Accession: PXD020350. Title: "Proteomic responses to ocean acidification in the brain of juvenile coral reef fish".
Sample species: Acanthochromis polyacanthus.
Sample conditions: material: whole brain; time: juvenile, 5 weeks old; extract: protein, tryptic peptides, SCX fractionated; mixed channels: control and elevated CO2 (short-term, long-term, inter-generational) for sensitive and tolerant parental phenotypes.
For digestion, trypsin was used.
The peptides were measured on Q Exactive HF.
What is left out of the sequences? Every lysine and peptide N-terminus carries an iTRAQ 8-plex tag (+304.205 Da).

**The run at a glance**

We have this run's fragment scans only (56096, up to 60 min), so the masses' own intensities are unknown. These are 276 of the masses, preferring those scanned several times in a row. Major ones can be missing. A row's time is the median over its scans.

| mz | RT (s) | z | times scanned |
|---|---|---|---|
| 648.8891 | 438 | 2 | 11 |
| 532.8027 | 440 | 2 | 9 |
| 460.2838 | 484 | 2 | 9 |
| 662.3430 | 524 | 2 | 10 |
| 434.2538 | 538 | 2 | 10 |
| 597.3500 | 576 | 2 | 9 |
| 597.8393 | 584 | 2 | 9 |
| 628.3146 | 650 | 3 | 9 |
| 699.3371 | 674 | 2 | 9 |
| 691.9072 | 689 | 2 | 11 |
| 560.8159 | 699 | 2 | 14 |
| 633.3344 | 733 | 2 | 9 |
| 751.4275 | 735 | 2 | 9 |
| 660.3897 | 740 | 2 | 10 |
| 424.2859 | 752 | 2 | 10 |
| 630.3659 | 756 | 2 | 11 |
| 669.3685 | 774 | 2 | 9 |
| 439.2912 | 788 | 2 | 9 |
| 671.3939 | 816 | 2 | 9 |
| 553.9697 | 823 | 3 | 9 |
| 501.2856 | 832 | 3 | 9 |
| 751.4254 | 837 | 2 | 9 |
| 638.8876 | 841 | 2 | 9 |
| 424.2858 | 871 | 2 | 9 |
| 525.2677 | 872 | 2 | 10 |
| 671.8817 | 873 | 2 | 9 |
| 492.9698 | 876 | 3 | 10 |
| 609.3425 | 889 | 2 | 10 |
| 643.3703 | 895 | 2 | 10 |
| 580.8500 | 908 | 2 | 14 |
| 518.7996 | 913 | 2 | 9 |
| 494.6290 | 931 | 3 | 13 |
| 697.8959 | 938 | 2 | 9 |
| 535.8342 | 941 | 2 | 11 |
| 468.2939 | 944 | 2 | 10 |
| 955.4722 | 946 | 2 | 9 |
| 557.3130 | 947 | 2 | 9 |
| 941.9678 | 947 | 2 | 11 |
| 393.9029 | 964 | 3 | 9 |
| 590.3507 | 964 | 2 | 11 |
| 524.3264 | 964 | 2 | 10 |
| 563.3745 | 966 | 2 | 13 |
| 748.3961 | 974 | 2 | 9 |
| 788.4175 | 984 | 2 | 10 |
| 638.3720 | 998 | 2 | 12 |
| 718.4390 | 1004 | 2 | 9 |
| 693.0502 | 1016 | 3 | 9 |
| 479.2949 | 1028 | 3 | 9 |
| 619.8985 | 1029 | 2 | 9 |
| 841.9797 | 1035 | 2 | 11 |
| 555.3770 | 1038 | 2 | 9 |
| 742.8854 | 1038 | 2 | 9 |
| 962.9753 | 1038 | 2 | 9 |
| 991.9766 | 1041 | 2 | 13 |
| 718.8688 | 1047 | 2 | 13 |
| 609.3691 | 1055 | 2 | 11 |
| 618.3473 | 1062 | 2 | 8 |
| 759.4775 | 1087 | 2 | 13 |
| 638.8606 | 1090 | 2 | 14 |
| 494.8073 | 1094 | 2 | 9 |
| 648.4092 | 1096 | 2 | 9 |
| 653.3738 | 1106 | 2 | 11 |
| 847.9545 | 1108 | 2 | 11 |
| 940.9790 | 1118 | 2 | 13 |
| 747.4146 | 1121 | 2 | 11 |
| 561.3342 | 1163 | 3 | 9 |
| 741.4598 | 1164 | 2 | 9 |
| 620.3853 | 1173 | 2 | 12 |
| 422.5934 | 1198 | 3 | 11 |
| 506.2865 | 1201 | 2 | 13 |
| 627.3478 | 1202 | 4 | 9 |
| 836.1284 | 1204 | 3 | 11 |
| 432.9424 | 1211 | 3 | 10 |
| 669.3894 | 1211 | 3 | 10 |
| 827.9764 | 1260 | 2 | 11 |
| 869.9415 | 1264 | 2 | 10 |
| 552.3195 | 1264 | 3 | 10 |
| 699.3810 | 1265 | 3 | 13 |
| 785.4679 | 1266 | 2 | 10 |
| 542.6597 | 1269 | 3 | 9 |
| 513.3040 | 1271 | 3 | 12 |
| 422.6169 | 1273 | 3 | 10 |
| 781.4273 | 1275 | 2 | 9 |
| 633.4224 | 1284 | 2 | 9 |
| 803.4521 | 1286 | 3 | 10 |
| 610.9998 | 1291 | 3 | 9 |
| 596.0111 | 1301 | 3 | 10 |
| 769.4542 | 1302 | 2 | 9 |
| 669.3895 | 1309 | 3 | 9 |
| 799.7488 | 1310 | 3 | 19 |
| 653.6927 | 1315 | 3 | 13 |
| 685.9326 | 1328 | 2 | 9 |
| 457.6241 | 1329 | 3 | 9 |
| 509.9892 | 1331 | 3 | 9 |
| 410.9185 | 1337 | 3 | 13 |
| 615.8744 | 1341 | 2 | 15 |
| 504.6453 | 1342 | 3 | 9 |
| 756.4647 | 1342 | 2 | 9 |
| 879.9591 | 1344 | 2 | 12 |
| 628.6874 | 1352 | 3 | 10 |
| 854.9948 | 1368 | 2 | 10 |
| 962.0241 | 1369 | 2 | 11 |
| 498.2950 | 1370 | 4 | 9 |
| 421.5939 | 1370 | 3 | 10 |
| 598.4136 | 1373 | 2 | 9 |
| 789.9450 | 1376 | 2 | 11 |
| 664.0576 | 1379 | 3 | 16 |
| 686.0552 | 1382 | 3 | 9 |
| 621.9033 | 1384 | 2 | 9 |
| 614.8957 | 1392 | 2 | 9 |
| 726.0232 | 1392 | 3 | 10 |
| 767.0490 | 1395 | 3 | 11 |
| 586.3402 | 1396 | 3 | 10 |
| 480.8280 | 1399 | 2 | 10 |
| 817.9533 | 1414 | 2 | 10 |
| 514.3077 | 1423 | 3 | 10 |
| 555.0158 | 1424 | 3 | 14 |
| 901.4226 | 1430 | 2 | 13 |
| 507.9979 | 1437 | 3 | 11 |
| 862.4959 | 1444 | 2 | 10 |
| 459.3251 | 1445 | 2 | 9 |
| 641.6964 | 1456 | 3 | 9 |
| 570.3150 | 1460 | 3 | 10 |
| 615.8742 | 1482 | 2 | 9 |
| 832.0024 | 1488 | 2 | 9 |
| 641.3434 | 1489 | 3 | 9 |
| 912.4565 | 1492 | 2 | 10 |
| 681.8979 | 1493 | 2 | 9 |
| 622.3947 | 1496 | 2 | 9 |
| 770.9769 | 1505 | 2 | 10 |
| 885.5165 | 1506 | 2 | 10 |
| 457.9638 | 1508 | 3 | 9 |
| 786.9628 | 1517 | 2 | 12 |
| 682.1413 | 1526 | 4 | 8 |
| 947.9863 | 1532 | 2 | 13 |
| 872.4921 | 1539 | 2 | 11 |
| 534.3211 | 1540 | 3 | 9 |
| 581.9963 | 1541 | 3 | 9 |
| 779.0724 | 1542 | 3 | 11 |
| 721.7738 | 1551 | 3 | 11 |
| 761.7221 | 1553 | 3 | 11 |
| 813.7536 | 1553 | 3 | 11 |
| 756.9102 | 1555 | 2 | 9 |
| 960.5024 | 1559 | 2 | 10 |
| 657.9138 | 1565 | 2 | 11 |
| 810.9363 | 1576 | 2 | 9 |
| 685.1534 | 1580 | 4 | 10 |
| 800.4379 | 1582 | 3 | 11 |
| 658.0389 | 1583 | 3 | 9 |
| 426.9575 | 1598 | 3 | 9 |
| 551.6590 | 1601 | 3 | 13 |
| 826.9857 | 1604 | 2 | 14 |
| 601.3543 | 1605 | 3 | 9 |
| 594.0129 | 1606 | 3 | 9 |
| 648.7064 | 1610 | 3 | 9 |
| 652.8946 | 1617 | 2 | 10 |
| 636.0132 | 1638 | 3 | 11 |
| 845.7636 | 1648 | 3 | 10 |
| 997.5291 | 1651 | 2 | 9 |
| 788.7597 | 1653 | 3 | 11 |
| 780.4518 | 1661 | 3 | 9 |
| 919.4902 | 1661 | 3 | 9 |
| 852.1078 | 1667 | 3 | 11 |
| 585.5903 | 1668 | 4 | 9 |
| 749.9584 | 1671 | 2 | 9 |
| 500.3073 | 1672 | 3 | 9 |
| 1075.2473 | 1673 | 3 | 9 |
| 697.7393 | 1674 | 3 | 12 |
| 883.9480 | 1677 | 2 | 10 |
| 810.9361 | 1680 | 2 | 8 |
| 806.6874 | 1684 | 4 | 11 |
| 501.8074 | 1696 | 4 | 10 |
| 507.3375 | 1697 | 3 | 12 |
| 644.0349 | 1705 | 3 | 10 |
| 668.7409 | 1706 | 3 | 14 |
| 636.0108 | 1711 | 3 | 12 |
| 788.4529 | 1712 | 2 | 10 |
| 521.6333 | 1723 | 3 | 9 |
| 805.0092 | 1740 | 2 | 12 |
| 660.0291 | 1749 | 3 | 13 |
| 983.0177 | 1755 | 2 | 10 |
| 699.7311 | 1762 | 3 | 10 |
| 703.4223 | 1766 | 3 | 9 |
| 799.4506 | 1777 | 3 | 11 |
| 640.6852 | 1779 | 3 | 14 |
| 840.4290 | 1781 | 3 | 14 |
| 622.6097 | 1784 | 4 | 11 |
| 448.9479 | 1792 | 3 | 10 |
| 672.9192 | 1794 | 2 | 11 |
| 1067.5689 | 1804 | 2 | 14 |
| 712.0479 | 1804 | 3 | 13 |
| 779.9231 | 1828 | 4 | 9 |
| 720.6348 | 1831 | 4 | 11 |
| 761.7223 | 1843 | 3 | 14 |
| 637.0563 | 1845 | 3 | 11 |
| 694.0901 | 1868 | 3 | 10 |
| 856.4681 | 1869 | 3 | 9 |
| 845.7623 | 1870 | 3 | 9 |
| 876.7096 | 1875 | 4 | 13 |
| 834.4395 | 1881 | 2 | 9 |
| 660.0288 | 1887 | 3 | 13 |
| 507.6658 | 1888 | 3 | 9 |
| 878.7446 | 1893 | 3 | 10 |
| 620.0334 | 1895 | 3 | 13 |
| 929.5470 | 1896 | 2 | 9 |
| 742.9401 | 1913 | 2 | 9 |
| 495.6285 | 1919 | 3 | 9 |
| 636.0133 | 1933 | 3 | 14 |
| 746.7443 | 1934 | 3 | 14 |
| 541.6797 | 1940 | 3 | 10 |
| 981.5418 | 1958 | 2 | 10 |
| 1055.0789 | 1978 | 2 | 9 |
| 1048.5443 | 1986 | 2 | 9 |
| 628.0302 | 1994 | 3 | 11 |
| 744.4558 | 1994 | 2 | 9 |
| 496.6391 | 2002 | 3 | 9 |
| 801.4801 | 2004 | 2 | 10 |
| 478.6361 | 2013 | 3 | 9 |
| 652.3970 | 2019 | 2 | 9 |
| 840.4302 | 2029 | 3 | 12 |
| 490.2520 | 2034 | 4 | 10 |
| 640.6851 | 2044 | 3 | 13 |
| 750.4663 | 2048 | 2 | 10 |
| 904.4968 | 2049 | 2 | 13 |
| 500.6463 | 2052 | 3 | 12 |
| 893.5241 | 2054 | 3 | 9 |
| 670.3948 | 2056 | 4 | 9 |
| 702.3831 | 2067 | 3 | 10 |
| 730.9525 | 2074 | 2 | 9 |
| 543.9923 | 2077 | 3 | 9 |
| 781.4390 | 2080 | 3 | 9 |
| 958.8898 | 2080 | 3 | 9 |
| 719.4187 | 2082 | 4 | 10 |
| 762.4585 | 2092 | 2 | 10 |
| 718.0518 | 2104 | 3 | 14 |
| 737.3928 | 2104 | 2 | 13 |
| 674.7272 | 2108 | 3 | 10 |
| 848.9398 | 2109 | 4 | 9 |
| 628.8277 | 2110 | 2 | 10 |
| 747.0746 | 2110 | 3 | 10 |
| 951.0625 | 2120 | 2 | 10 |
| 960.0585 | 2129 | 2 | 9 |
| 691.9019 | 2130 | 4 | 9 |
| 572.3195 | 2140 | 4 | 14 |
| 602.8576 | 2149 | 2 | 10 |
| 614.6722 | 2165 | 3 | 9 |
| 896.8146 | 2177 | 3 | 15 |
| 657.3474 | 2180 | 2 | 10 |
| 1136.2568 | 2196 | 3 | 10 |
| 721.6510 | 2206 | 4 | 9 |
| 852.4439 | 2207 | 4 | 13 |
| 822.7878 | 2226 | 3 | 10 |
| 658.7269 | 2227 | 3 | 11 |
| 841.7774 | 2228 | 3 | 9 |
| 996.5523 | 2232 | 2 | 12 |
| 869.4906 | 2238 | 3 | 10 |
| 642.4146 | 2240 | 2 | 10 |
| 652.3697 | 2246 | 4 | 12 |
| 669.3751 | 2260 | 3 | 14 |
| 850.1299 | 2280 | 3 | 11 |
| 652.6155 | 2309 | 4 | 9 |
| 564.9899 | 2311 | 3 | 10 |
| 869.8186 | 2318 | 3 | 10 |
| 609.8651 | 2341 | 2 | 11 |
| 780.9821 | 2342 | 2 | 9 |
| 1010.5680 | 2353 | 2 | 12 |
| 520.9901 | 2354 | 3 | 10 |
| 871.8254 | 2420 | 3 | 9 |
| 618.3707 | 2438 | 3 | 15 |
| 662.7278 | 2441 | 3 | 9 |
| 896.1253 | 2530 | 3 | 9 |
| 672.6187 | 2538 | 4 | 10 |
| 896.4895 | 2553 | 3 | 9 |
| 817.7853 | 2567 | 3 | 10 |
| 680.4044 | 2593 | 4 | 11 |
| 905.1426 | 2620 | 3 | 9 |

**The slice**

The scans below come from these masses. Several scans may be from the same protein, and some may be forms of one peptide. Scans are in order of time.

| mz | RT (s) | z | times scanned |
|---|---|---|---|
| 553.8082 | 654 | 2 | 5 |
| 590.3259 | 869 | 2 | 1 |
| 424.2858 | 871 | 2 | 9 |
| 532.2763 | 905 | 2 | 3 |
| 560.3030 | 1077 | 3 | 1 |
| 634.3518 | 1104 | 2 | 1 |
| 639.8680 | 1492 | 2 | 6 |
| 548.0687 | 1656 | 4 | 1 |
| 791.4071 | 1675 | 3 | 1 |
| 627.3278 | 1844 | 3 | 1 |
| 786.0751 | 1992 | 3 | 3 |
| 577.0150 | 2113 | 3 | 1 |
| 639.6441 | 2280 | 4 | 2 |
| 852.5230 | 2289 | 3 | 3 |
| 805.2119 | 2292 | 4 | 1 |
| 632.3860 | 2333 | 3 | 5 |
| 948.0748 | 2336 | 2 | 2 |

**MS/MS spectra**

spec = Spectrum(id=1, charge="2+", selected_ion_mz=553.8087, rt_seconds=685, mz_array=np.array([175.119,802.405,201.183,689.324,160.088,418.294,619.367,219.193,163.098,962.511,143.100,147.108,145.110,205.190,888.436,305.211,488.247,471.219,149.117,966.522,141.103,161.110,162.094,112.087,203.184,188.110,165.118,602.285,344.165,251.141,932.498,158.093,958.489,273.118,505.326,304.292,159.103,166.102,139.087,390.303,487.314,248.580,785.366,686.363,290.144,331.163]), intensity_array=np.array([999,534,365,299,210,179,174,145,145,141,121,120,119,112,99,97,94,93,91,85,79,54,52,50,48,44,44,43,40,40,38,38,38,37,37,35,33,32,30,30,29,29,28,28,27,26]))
Top candidate: LSNPTDR, probability 99%
Annotation: imm R-NH3 at 112.087, y1-NH3 at 158.093, y1 at 175.119, y2-NH3 at 273.118, y2 at 290.144, intact tag at 305.211, a1 at 390.303, b1 at 418.294, y4-NH3 at 471.219, b2-H2O at 487.314, y4 at 488.247, b2 at 505.326, y5 at 602.285, b3 at 619.367, y6 at 689.324, b6 at 932.498

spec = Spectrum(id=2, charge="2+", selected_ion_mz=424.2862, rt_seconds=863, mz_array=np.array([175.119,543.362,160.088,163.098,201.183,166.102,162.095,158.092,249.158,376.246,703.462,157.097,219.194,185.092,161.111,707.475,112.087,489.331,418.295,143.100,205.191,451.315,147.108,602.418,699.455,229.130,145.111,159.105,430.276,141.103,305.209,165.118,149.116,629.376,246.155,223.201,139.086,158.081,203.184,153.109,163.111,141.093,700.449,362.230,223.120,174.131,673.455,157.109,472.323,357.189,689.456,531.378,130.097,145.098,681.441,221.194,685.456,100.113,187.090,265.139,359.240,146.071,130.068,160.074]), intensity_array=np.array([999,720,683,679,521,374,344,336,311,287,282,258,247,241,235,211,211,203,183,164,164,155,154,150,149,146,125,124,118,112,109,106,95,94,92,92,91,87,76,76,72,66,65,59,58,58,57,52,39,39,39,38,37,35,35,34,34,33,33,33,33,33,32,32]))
Top candidate: no confident match

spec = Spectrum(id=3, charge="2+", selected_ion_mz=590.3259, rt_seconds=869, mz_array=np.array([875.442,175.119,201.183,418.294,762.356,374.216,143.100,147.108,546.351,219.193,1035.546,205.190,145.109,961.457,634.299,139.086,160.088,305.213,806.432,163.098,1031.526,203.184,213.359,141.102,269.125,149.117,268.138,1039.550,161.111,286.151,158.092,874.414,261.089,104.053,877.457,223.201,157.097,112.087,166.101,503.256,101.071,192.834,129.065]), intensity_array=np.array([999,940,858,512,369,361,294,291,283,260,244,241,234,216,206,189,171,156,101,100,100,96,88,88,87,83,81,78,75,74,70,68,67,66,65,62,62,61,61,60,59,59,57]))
Top candidate: LQMEAQR, probability 99%
Annotation: imm Q at 101.071, imm M at 104.053, imm R-NH3 at 112.087, y1-NH3 at 158.092, y1 at 175.119, y2-NH3 at 286.151, intact tag at 305.213, y3 at 374.216, b1 at 418.294, y4 at 503.256, b2 at 546.351, y5 at 634.299, y6 at 762.356, b4 at 806.432

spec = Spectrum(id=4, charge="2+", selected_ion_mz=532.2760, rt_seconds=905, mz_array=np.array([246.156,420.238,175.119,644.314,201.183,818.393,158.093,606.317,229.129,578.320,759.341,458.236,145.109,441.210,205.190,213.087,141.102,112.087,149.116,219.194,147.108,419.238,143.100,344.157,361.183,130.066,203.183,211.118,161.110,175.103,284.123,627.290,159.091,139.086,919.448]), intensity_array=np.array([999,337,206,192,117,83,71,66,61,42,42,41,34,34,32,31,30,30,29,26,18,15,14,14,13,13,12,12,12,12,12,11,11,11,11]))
Top candidate: unknown

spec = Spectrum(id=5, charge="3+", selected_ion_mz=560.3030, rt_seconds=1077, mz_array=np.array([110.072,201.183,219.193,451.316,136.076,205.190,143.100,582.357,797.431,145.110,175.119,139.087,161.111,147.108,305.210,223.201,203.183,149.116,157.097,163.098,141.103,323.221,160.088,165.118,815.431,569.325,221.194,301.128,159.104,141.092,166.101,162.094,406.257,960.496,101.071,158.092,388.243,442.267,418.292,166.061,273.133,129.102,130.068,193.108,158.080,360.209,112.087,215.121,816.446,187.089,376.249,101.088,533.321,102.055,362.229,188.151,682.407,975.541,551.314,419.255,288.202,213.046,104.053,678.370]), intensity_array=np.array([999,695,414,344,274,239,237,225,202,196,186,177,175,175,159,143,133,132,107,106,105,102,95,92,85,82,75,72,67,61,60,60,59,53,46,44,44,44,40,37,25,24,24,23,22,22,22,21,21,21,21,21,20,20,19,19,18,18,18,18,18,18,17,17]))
Top candidate: TYIDYHMK, probability 90%
Annotation: imm M at 104.053, imm H at 110.072, imm Y at 136.076, intact tag at 305.210, y3^2 at 360.209, b1 at 406.257, y1 at 451.316, b2-H2O at 551.314, b2 at 569.325, y2 at 582.357, b3 at 682.407, b4 at 797.431, b5 at 960.496

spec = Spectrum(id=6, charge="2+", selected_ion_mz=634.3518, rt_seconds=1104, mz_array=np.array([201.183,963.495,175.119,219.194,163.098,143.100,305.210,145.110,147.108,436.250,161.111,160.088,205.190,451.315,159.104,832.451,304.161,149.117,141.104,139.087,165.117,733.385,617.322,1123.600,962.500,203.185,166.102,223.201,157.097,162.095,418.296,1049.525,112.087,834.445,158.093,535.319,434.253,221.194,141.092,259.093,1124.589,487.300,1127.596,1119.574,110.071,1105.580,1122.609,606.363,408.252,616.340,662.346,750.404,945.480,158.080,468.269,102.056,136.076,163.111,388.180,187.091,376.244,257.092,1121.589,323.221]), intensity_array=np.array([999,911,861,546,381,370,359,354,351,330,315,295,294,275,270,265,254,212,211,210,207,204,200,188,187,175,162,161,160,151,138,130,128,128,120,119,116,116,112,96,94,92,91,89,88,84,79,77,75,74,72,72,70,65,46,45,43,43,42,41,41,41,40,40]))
Top candidate: MVASGLTER, probability 99%
Annotation: imm E at 102.056, imm R-NH3 at 112.087, y1-NH3 at 158.093, y1 at 175.119, y2 at 304.161, intact tag at 305.210, y3-NH3 at 388.180, a1 at 408.252, b1 at 436.250, b2 at 535.319, b3 at 606.363, y6 at 662.346, y7 at 733.385, b5 at 750.404, y8 at 832.451

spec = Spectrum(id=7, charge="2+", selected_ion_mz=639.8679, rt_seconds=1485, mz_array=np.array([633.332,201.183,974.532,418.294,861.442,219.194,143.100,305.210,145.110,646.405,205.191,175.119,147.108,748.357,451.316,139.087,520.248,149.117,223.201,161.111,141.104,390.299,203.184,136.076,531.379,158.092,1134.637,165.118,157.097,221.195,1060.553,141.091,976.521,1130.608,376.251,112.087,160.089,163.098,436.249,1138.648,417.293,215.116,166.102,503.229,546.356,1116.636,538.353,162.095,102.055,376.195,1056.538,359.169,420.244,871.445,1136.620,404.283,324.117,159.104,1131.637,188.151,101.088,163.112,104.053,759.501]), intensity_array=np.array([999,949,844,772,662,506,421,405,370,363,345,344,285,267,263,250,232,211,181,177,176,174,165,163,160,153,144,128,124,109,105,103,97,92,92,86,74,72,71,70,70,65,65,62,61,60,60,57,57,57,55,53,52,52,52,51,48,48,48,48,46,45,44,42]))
Top candidate: ILDLGSGSGR, probability 99%
Annotation: imm R-NH3 at 112.087, y1-NH3 at 158.092, y1 at 175.119, y2-NH3 at 215.116, intact tag at 305.210, y4-NH3 at 359.169, y4 at 376.195, a1 at 390.299, b1 at 418.294, y6-NH3 at 503.229, y6 at 520.248, b2 at 531.379, y7 at 633.332, b3 at 646.405, y8 at 748.357, b4 at 759.501, y9 at 861.442

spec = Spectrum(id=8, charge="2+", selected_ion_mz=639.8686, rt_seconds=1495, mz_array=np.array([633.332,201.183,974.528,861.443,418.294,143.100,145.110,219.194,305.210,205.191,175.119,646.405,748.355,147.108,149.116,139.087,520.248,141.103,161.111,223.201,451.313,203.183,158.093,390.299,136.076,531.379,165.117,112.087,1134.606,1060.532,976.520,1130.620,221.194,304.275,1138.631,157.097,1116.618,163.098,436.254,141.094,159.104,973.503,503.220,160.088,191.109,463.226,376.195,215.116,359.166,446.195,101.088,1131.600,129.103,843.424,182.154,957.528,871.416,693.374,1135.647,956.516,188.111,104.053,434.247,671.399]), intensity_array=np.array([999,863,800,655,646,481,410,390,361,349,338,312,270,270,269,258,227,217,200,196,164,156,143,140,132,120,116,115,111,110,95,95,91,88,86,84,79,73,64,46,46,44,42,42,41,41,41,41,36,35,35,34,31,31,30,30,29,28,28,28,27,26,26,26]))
Same precursor as scan 7 and at about the same time. Shared peaks include that scan's b2, b3, y1, y4, y6, y7, y8 and y9.
Top candidate: ILDLGSGSGR, probability 99%
Annotation: imm R-NH3 at 112.087, y1-NH3 at 158.093, y1 at 175.119, y2-NH3 at 215.116, y4-NH3 at 359.166, y4 at 376.195, a1 at 390.299, b1 at 418.294, y5-NH3 at 446.195, y5 at 463.226, y6-NH3 at 503.220, y6 at 520.248, b2 at 531.379, y7 at 633.332, b3 at 646.405, y8 at 748.355, y9-H2O at 843.424, y9 at 861.443

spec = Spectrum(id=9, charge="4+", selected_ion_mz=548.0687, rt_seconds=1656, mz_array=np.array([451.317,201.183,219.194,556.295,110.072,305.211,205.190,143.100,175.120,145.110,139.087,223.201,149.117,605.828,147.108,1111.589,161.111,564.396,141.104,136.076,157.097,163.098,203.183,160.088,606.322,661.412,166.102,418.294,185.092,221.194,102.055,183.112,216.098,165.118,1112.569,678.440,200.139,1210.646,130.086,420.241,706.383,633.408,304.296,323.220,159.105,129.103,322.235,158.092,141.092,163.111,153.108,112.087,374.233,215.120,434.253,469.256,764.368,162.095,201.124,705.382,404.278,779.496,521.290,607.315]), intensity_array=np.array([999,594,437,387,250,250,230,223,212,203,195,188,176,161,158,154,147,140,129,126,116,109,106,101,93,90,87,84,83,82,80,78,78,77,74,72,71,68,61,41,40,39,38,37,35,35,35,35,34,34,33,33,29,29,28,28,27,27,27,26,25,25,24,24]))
Top candidate: FRGPFSDVVTTNLK, probability 90%
Annotation: imm R-NH3 at 112.087, intact tag at 305.211, y1 at 451.317, b7^2 at 556.295, y2 at 564.396, b8^2 at 605.828, y3-NH3 at 661.412, y3 at 678.440, y4 at 779.496, b7 at 1111.589, b8 at 1210.646

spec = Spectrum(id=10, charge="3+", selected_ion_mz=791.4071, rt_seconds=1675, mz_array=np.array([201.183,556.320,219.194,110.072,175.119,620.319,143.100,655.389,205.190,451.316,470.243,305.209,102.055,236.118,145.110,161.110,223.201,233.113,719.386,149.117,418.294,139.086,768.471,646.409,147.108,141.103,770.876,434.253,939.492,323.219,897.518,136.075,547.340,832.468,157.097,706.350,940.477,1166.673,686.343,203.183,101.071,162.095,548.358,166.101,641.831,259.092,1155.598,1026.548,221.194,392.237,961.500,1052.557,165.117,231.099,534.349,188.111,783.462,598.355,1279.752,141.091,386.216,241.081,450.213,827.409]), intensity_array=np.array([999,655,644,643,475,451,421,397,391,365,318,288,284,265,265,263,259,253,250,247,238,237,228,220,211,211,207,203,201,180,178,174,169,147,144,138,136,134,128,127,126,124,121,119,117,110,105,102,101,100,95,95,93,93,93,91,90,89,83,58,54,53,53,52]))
Top candidate: FRSEDITEEELVGLM(ox)QR, probability 99%
Annotation: imm Q at 101.071, imm E at 102.055, y1 at 175.119, intact tag at 305.209, y3-CH4SO at 386.216, y3 at 450.213, b5^2 at 470.243, y5-CH4SO at 556.320, y5 at 620.319, b8^2 at 641.831, y6-CH4SO at 655.389, b9^2 at 706.350, y6 at 719.386, y7-CH4SO at 768.471, b10^2 at 770.876, b11^2 at 827.409, y7 at 832.468, y8-CH4SO at 897.518, b5 at 939.492, y8 at 961.500, y9-CH4SO at 1026.548, b6 at 1052.557, y10-CH4SO at 1155.598

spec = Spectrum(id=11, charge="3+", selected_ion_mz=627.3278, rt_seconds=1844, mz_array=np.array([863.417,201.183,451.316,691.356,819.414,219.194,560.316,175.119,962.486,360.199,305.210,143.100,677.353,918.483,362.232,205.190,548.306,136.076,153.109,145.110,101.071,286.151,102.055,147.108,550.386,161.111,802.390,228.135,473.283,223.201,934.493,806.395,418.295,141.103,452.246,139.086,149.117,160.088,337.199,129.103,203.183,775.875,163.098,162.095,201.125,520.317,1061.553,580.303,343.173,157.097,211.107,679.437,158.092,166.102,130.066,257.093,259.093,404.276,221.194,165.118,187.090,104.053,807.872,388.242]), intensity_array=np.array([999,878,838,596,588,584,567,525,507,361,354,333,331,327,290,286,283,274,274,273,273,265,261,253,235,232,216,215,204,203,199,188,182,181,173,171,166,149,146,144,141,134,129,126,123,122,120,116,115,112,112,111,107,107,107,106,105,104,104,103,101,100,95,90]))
Top candidate: GWEEGVVQMSLGQR, probability 99%
Annotation: imm Q at 101.071, imm E at 102.055, imm M at 104.053, int(GV-CO) at 129.103, int(GV) at 157.097, y1-NH3 at 158.092, y1 at 175.119, int(SL) at 201.125, int(VQ) at 228.135, int(EE) at 259.093, y2-NH3 at 286.151, intact tag at 305.210, y3-NH3 at 343.173, y3 at 360.199, b1 at 362.232, y4 at 473.283, a2 at 520.317, b2 at 548.306, y5 at 560.316, b3 at 677.353, y6 at 691.356, y7-NH3 at 802.390, b4 at 806.395, y7 at 819.414, b5 at 863.417, y8 at 918.483, a6 at 934.493, b6 at 962.486, b7 at 1061.553

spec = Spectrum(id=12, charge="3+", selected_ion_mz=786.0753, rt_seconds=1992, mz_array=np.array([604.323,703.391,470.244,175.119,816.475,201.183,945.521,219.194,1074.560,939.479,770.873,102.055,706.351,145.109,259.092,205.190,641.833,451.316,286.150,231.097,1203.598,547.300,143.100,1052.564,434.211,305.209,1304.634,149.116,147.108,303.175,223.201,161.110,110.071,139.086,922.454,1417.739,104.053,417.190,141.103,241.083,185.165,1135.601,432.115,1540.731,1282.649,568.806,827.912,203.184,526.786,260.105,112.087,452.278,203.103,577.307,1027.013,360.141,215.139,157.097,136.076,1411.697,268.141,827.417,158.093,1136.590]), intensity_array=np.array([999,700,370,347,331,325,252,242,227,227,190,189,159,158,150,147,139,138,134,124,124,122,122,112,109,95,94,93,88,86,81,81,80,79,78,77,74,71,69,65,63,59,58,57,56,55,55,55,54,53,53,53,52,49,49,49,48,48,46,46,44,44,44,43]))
Relative to scan 10, the neutral mass is about 16.00 Da lighter. The peaks in common include that scan's b5, b5^2, b6, b8^2, b9^2, b10^2, b11^2 and y1. Moved by the same mass: that scan's y3 to 434.211, y5 to 604.323, y6 to 703.391, y7 to 816.475, y8 to 945.521.
Top candidate: FRSEDITEEELVGLMQR, probability 99%
Annotation: imm E at 102.055, imm M at 104.053, imm R-NH3 at 112.087, int(VG) at 157.097, y1-NH3 at 158.093, y1 at 175.119, int(TE-CO) at 203.103, int(IT) at 215.139, int(TE) at 231.097, int(EE-H2O) at 241.083, int(EE) at 259.092, int(MQ) at 260.105, y2-NH3 at 286.150, y2 at 303.175, intact tag at 305.209, int(TEE) at 360.141, y3-NH3 at 417.190, y3 at 434.211, b1 at 452.278, b5^2 at 470.244, b6^2 at 526.786, y4 at 547.300, b7-NH3^2 at 568.806, b7^2 at 577.307, y5 at 604.323, b8^2 at 641.833, y6 at 703.391, b9^2 at 706.351, b10^2 at 770.873, y7 at 816.475, b11^2 at 827.417, b11^2 isotope at 827.912, b5-NH3 at 922.454, b5 at 939.479, y8 at 945.521, b6 at 1052.564, y9 at 1074.560, b7-H2O at 1135.601, b7-NH3 at 1136.590, y10 at 1203.598, b8 at 1282.649, y11 at 1304.634, b9 at 1411.697, y12 at 1417.739, b10 at 1540.731

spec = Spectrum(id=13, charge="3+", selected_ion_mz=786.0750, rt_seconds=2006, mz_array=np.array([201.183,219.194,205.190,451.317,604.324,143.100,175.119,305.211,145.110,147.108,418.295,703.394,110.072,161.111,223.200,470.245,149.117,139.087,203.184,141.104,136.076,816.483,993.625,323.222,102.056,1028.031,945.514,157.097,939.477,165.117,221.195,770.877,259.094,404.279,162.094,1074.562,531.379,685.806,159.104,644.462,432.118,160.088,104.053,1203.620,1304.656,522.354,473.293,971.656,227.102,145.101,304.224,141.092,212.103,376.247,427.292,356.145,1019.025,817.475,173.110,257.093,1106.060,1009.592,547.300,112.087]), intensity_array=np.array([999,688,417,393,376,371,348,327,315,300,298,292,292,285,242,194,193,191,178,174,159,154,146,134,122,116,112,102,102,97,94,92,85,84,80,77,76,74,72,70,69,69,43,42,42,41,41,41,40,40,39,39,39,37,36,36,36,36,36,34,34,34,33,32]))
The same precursor as scan 12 and at about the same time. The peaks in common include scan 12's y4, y5, y6, y7, y8, y9, y10 and y11.
Top candidate: FRSEDITEEELVGLMQR, probability 99%
Annotation: imm E at 102.056, imm M at 104.053, imm R-NH3 at 112.087, y1 at 175.119, intact tag at 305.211, b5^2 at 470.245, y4 at 547.300, y5 at 604.324, y6 at 703.394, b10^2 at 770.877, y7 at 816.483, b5 at 939.477, y8 at 945.514, b15-NH3^2 at 1019.025, y9 at 1074.562, y10 at 1203.620, y11 at 1304.656

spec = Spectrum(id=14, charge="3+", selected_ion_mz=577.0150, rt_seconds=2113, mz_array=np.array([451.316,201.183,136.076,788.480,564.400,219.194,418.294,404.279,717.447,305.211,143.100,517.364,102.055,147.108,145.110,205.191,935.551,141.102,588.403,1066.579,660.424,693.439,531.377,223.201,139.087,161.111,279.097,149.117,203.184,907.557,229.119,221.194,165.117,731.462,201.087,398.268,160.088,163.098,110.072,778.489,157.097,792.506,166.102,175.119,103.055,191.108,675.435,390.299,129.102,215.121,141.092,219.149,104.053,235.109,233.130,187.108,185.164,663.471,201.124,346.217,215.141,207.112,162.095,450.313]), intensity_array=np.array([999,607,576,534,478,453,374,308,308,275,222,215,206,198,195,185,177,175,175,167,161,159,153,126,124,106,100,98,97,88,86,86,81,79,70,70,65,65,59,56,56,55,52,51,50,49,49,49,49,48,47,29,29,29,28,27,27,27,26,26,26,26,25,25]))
Top candidate: VLAEAYDVLK, probability 99%
Annotation: imm E at 102.055, imm Y at 136.076, intact tag at 305.211, b1 at 404.279, y1 at 451.316, b2 at 517.364, y2 at 564.400, b3 at 588.403, y3 at 663.471, b4 at 717.447, y4 at 778.489, b5 at 788.480, b7 at 1066.579

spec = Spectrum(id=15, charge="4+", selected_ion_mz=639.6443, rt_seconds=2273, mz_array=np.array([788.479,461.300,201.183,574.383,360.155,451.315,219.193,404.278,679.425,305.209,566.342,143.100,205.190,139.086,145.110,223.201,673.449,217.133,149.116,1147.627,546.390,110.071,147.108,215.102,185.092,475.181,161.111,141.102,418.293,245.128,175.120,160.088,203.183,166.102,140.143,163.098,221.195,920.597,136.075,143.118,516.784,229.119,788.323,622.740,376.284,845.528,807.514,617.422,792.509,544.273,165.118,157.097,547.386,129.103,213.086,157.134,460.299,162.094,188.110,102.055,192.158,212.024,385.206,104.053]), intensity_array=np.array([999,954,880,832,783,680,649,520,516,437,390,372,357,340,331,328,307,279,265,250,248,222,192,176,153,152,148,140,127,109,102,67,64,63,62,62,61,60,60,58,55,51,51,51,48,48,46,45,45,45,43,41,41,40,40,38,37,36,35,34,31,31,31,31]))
Top candidate: VGIVDPFDLALKLDK, probability 98%
Annotation: int(DP-CO) at 185.092, int(DP) at 213.086, int(VD) at 215.102, int(PF-CO) at 217.133, int(DL) at 229.119, int(PF) at 245.128, intact tag at 305.209, int(DPF) at 360.155, a1 at 376.284, int(GIVD) at 385.206, b1 at 404.278, y1 at 451.315, b2 at 461.300, int(DPFD) at 475.181, int(PFDLA) at 544.273, a3 at 546.390, y2 at 566.342, b3 at 574.383, int(ALK) at 617.422, b4 at 673.449, y3 at 679.425, b5 at 788.479, b8 at 1147.627

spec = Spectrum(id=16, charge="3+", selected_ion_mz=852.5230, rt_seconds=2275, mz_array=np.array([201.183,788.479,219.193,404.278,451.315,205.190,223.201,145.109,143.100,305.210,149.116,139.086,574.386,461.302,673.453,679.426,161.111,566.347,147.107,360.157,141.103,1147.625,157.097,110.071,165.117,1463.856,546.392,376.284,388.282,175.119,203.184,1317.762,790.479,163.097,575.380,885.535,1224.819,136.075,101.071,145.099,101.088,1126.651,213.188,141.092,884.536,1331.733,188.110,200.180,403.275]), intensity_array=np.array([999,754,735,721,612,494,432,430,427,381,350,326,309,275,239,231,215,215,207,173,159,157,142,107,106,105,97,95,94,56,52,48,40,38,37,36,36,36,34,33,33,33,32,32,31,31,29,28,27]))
The same neutral mass as scan 15, at another charge and at about the same time. Recurring here: scan 15's b2, b3, b4, b5, b8, y1, y2 and y3.
Top candidate: VGIVDPFDLALKLDK, probability 99%
Annotation: intact tag at 305.210, int(DPF) at 360.157, a1 at 376.284, b1 at 404.278, y1 at 451.315, b2 at 461.302, a3 at 546.392, y2 at 566.347, b3 at 574.386, b4 at 673.453, y3 at 679.426, b5 at 788.479, y10^2 at 884.536, b6 at 885.535, b8 at 1147.625, y5 at 1224.819, b10 at 1331.733

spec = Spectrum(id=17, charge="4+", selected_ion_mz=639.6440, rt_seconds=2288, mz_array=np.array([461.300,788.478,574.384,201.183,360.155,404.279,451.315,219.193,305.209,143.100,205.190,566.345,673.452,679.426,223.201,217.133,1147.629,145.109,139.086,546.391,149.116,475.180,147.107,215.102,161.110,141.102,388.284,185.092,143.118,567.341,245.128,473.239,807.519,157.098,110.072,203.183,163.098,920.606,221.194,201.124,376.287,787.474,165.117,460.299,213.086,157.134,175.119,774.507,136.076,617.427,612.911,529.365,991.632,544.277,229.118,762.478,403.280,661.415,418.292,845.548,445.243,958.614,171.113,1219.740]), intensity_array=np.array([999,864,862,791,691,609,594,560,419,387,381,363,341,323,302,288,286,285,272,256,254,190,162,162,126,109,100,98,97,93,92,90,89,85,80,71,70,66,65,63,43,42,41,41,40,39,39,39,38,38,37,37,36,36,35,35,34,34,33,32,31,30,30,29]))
Same neutral mass as scan 16, at another charge and at about the same time. Recurring here: scan 16's b2, b3, b4, b5, b8, y1, y2 and y3.
Top candidate: VGIVDPFDLALKLDK, probability 99%
Annotation: int(GI-CO) at 143.118, int(GI) at 171.113, int(DP-CO) at 185.092, int(DL-CO) at 201.124, int(DP) at 213.086, int(VD) at 215.102, int(PF-CO) at 217.133, int(DL) at 229.118, int(PF) at 245.128, intact tag at 305.209, int(DPF) at 360.155, a1 at 376.287, b1 at 404.279, y1 at 451.315, b2 at 461.300, int(PFDL) at 473.239, int(DPFD) at 475.180, int(PFDLA) at 544.277, a3 at 546.391, y2 at 566.345, b3 at 574.384, y5^2 at 612.911, int(ALK) at 617.427, y3-H2O at 661.415, b4 at 673.452, y3 at 679.426, y8^2 at 762.478, b5 at 788.478, b8 at 1147.629

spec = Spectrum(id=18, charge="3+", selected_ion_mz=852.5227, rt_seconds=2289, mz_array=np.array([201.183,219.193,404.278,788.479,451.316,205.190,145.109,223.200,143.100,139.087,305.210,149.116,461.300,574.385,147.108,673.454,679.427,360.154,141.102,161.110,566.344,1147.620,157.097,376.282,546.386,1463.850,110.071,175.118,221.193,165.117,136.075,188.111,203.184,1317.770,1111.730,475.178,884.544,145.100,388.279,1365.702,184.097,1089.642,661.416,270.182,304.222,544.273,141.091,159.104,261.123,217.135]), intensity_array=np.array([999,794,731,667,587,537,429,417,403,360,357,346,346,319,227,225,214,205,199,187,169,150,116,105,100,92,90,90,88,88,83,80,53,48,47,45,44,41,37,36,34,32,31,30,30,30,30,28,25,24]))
Same neutral mass as scan 17, in a different charge state and at about the same time. Shared peaks include scan 17's b2, b3, b4, b5, b8, y1, y2 and y3.
Top candidate: VGIVDPFDLALKLDK, probability 99%
Annotation: int(GIV) at 270.182, intact tag at 305.210, int(DPF) at 360.154, a1 at 376.282, b1 at 404.278, y1 at 451.316, b2 at 461.300, int(DPFD) at 475.178, int(PFDLA) at 544.273, a3 at 546.386, y2 at 566.344, b3 at 574.385, y3-H2O at 661.416, b4 at 673.454, y3 at 679.427, b5 at 788.479, y10^2 at 884.544, y4 at 1111.730, b8 at 1147.620

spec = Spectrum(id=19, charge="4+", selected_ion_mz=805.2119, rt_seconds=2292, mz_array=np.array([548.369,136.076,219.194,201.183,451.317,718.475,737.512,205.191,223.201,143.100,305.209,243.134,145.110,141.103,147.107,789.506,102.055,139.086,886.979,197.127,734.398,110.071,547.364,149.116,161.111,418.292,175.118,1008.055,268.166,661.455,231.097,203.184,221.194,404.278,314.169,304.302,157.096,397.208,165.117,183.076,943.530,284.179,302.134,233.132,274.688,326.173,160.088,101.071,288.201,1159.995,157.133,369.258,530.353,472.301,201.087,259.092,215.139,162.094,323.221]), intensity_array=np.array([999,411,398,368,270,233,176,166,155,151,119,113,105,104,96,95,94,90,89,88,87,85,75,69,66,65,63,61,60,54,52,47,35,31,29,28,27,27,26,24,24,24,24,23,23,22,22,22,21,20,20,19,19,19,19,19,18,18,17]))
Top candidate: KPNVDYVQGYIEALTEAGLPK, probability 90%
Annotation: imm Q at 101.071, imm E at 102.055, imm Y at 136.076, int(EA-H2O) at 183.076, int(LT-H2O) at 197.127, int(EA) at 201.087, int(LT) at 215.139, int(TE) at 231.097, int(IE) at 243.134, int(GLP) at 268.166, y2^2 at 274.688, int(TEA) at 302.134, intact tag at 305.209, int(IEA) at 314.169, b1^2 at 369.258, y1 at 451.317, y2 at 548.369, y3 at 661.455, y4 at 718.475, b1 at 737.512, y5 at 789.506, b10^2 at 886.979, b11^2 at 943.530, b12^2 at 1008.055

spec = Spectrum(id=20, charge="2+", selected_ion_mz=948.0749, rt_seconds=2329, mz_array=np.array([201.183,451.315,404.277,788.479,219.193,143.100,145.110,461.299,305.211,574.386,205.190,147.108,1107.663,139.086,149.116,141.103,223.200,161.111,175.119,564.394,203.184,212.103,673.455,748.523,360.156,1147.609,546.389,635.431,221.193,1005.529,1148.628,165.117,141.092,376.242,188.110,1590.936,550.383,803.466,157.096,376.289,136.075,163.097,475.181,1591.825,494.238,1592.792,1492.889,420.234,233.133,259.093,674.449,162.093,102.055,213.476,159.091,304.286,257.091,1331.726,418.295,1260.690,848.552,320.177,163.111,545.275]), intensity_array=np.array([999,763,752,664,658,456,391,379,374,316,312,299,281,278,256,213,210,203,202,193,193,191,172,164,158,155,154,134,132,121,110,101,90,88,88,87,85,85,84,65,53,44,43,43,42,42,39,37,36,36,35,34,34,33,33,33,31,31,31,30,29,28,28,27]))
Relative to scan 18, the neutral mass is about 660.41 Da lighter. Recurring here: scan 18's b1, b2, b3, b4, b5, b8 and y1.
Top candidate: VGIVDPFDLALK, probability 99%
Annotation: intact tag at 305.211, a1 at 376.289, b1 at 404.277, y1 at 451.315, b2 at 461.299, int(DPFD) at 475.181, a3 at 546.389, y2 at 564.394, b3 at 574.386, y3 at 635.431, b4 at 673.455, y4 at 748.523, b5 at 788.479, y7 at 1107.663, b8 at 1147.609, b9 at 1260.690, b10 at 1331.726

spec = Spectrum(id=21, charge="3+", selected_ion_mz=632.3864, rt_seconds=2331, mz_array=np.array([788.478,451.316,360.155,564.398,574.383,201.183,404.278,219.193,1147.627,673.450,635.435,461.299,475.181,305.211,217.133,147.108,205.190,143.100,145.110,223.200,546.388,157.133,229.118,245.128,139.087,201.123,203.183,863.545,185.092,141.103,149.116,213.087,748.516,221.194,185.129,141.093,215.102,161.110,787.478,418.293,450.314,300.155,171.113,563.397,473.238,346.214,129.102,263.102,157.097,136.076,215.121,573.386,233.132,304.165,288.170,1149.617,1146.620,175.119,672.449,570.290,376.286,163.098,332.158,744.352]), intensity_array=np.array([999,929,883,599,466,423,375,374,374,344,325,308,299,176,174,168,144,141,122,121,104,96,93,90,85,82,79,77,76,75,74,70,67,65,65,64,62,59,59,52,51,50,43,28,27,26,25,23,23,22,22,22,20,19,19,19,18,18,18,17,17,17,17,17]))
The same neutral mass as scan 20, in a different charge state and at about the same time. Shared peaks include scan 20's b3, b4, b5, b8, y1, y2, y3 and y4.
Top candidate: VGIVDPFDLALK, probability 99%
Annotation: int(LA-CO) at 157.133, int(GI) at 171.113, int(DP-CO) at 185.092, int(LA) at 185.129, int(DL-CO) at 201.123, int(DP) at 213.087, int(VD) at 215.102, int(PF-CO) at 217.133, int(DL) at 229.118, int(PF) at 245.128, int(FD) at 263.102, int(DLA) at 300.155, intact tag at 305.211, int(DPF) at 360.155, a1 at 376.286, b1 at 404.278, y1 at 451.316, b2 at 461.299, int(PFDL) at 473.238, int(DPFD) at 475.181, a3 at 546.388, y2 at 564.398, b3 at 574.383, y3 at 635.435, b4 at 673.450, y4 at 748.516, b5 at 788.478, y5 at 863.545, b8 at 1147.627

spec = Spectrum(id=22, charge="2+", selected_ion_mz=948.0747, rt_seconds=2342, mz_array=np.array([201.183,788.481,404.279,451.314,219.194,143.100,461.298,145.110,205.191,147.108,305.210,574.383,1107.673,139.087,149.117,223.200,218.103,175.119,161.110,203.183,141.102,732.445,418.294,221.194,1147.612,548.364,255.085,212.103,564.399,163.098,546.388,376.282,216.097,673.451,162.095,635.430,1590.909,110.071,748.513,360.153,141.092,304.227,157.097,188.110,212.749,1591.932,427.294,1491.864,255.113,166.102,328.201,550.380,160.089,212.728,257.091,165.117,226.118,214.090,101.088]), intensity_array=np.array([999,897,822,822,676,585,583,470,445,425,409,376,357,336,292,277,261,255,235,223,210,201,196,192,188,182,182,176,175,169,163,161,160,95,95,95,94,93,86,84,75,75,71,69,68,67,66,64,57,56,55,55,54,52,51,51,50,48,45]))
Same precursor as scan 20 and at about the same time. The peaks in common include that scan's b4, b5, b8, y1, y2, y3, y4 and y7.
Top candidate: VGIVDPFDLALK, probability 99%
Annotation: intact tag at 305.210, int(DPF) at 360.153, a1 at 376.282, b1 at 404.279, y1 at 451.314, b2 at 461.298, a3 at 546.388, y2 at 564.399, b3 at 574.383, y3 at 635.430, b4 at 673.451, y4 at 748.513, b5 at 788.481, y7 at 1107.673, b8 at 1147.612, y11 at 1491.864

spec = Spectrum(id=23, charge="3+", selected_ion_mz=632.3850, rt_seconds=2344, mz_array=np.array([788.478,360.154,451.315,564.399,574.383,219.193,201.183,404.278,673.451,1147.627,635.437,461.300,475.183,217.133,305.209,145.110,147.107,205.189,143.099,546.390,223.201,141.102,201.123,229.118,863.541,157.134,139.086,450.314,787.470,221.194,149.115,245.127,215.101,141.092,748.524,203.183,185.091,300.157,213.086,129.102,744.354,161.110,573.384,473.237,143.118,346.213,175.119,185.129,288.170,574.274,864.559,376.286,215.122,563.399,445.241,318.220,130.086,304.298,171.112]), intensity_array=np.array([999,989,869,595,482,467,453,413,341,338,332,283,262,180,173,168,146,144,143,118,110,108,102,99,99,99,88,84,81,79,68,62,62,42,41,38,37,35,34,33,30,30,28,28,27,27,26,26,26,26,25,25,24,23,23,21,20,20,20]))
Same neutral mass as scan 22, in a different charge state and at about the same time. Recurring here: scan 22's b3, b4, b5, b8, y1, y2, y3 and y4.
Top candidate: VGIVDPFDLALK, probability 99%
Annotation: int(GI-CO) at 143.118, int(LA-CO) at 157.134, int(GI) at 171.112, int(DP-CO) at 185.091, int(LA) at 185.129, int(DL-CO) at 201.123, int(DP) at 213.086, int(VD) at 215.101, int(PF-CO) at 217.133, int(DL) at 229.118, int(PF) at 245.127, intact tag at 305.209, y3^2 at 318.220, int(DPF) at 360.154, a1 at 376.286, b1 at 404.278, y1 at 451.315, b2 at 461.300, int(PFDL) at 473.237, int(DPFD) at 475.183, a3 at 546.390, y2 at 564.399, b3 at 574.383, y3 at 635.437, b4 at 673.451, y4 at 748.524, b5 at 788.478, y5 at 863.541, b8 at 1147.627

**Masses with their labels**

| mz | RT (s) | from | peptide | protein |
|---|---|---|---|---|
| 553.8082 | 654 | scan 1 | LSNPTDR | VAMP (vesicle-associated membrane protein)-associated protein B and C (A0A3Q1EZH9) |
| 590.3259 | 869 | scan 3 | LQMEAQR | VAMP (vesicle-associated membrane protein)-associated protein B and C (A0A3Q1EZH9) |
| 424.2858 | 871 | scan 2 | unknown | - |
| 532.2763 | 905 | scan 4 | unknown | - |
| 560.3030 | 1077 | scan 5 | TYIDYHMK | Arsenite methyltransferase (A0A3Q1GGK5) |
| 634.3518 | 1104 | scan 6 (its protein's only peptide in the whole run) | MVASGLTER | ATP-binding cassette sub-family F member 2 (A0A3Q1FAB2) (rests on one peptide) |
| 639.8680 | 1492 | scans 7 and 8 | ILDLGSGSGR | Arsenite methyltransferase (A0A3Q1GGK5) |
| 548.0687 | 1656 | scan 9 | FRGPFSDVVTTNLK | VAMP (vesicle-associated membrane protein)-associated protein B and C (A0A3Q1EZH9) |
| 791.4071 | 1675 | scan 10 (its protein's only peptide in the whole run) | FRSEDITEEELVGLM(ox)QR | Carbonyl reductase 1 (A0A3Q1FFZ4) (rests on one peptide) |
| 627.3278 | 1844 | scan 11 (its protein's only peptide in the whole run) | GWEEGVVQMSLGQR | peptidylprolyl isomerase (A0A3Q1GB86) (rests on one peptide) |
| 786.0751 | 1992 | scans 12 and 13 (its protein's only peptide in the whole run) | FRSEDITEEELVGLMQR | Carbonyl reductase 1 (A0A3Q1FFZ4) (rests on one peptide) |
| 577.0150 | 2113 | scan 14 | VLAEAYDVLK | Arsenite methyltransferase (A0A3Q1GGK5) |
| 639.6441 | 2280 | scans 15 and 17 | VGIVDPFDLALKLDK | Arsenite methyltransferase (A0A3Q1GGK5) |
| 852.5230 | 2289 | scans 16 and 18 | VGIVDPFDLALKLDK | Arsenite methyltransferase (A0A3Q1GGK5) |
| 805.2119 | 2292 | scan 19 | KPNVDYVQGYIEALTEAGLPK | Arsenite methyltransferase (A0A3Q1GGK5) |
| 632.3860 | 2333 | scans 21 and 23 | VGIVDPFDLALK | Arsenite methyltransferase (A0A3Q1GGK5) |
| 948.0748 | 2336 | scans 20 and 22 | VGIVDPFDLALK | Arsenite methyltransferase (A0A3Q1GGK5) |

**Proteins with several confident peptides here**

- Scans 1, 3 and 9: 3 peptides of VAMP (vesicle-associated membrane protein)-associated protein B and C (A0A3Q1EZH9). These scans cover residues 18-38 and 177-183 of its 243 residues.
- Scans 5, 7, 8, 14, 15, 16, 17, 18, 19, 20, 21, 22 and 23: 6 peptides of Arsenite methyltransferase (A0A3Q1GGK5). These scans cover residues 81-90, 120-127, 133-153, 174-183 and 343-357 of its 377 residues.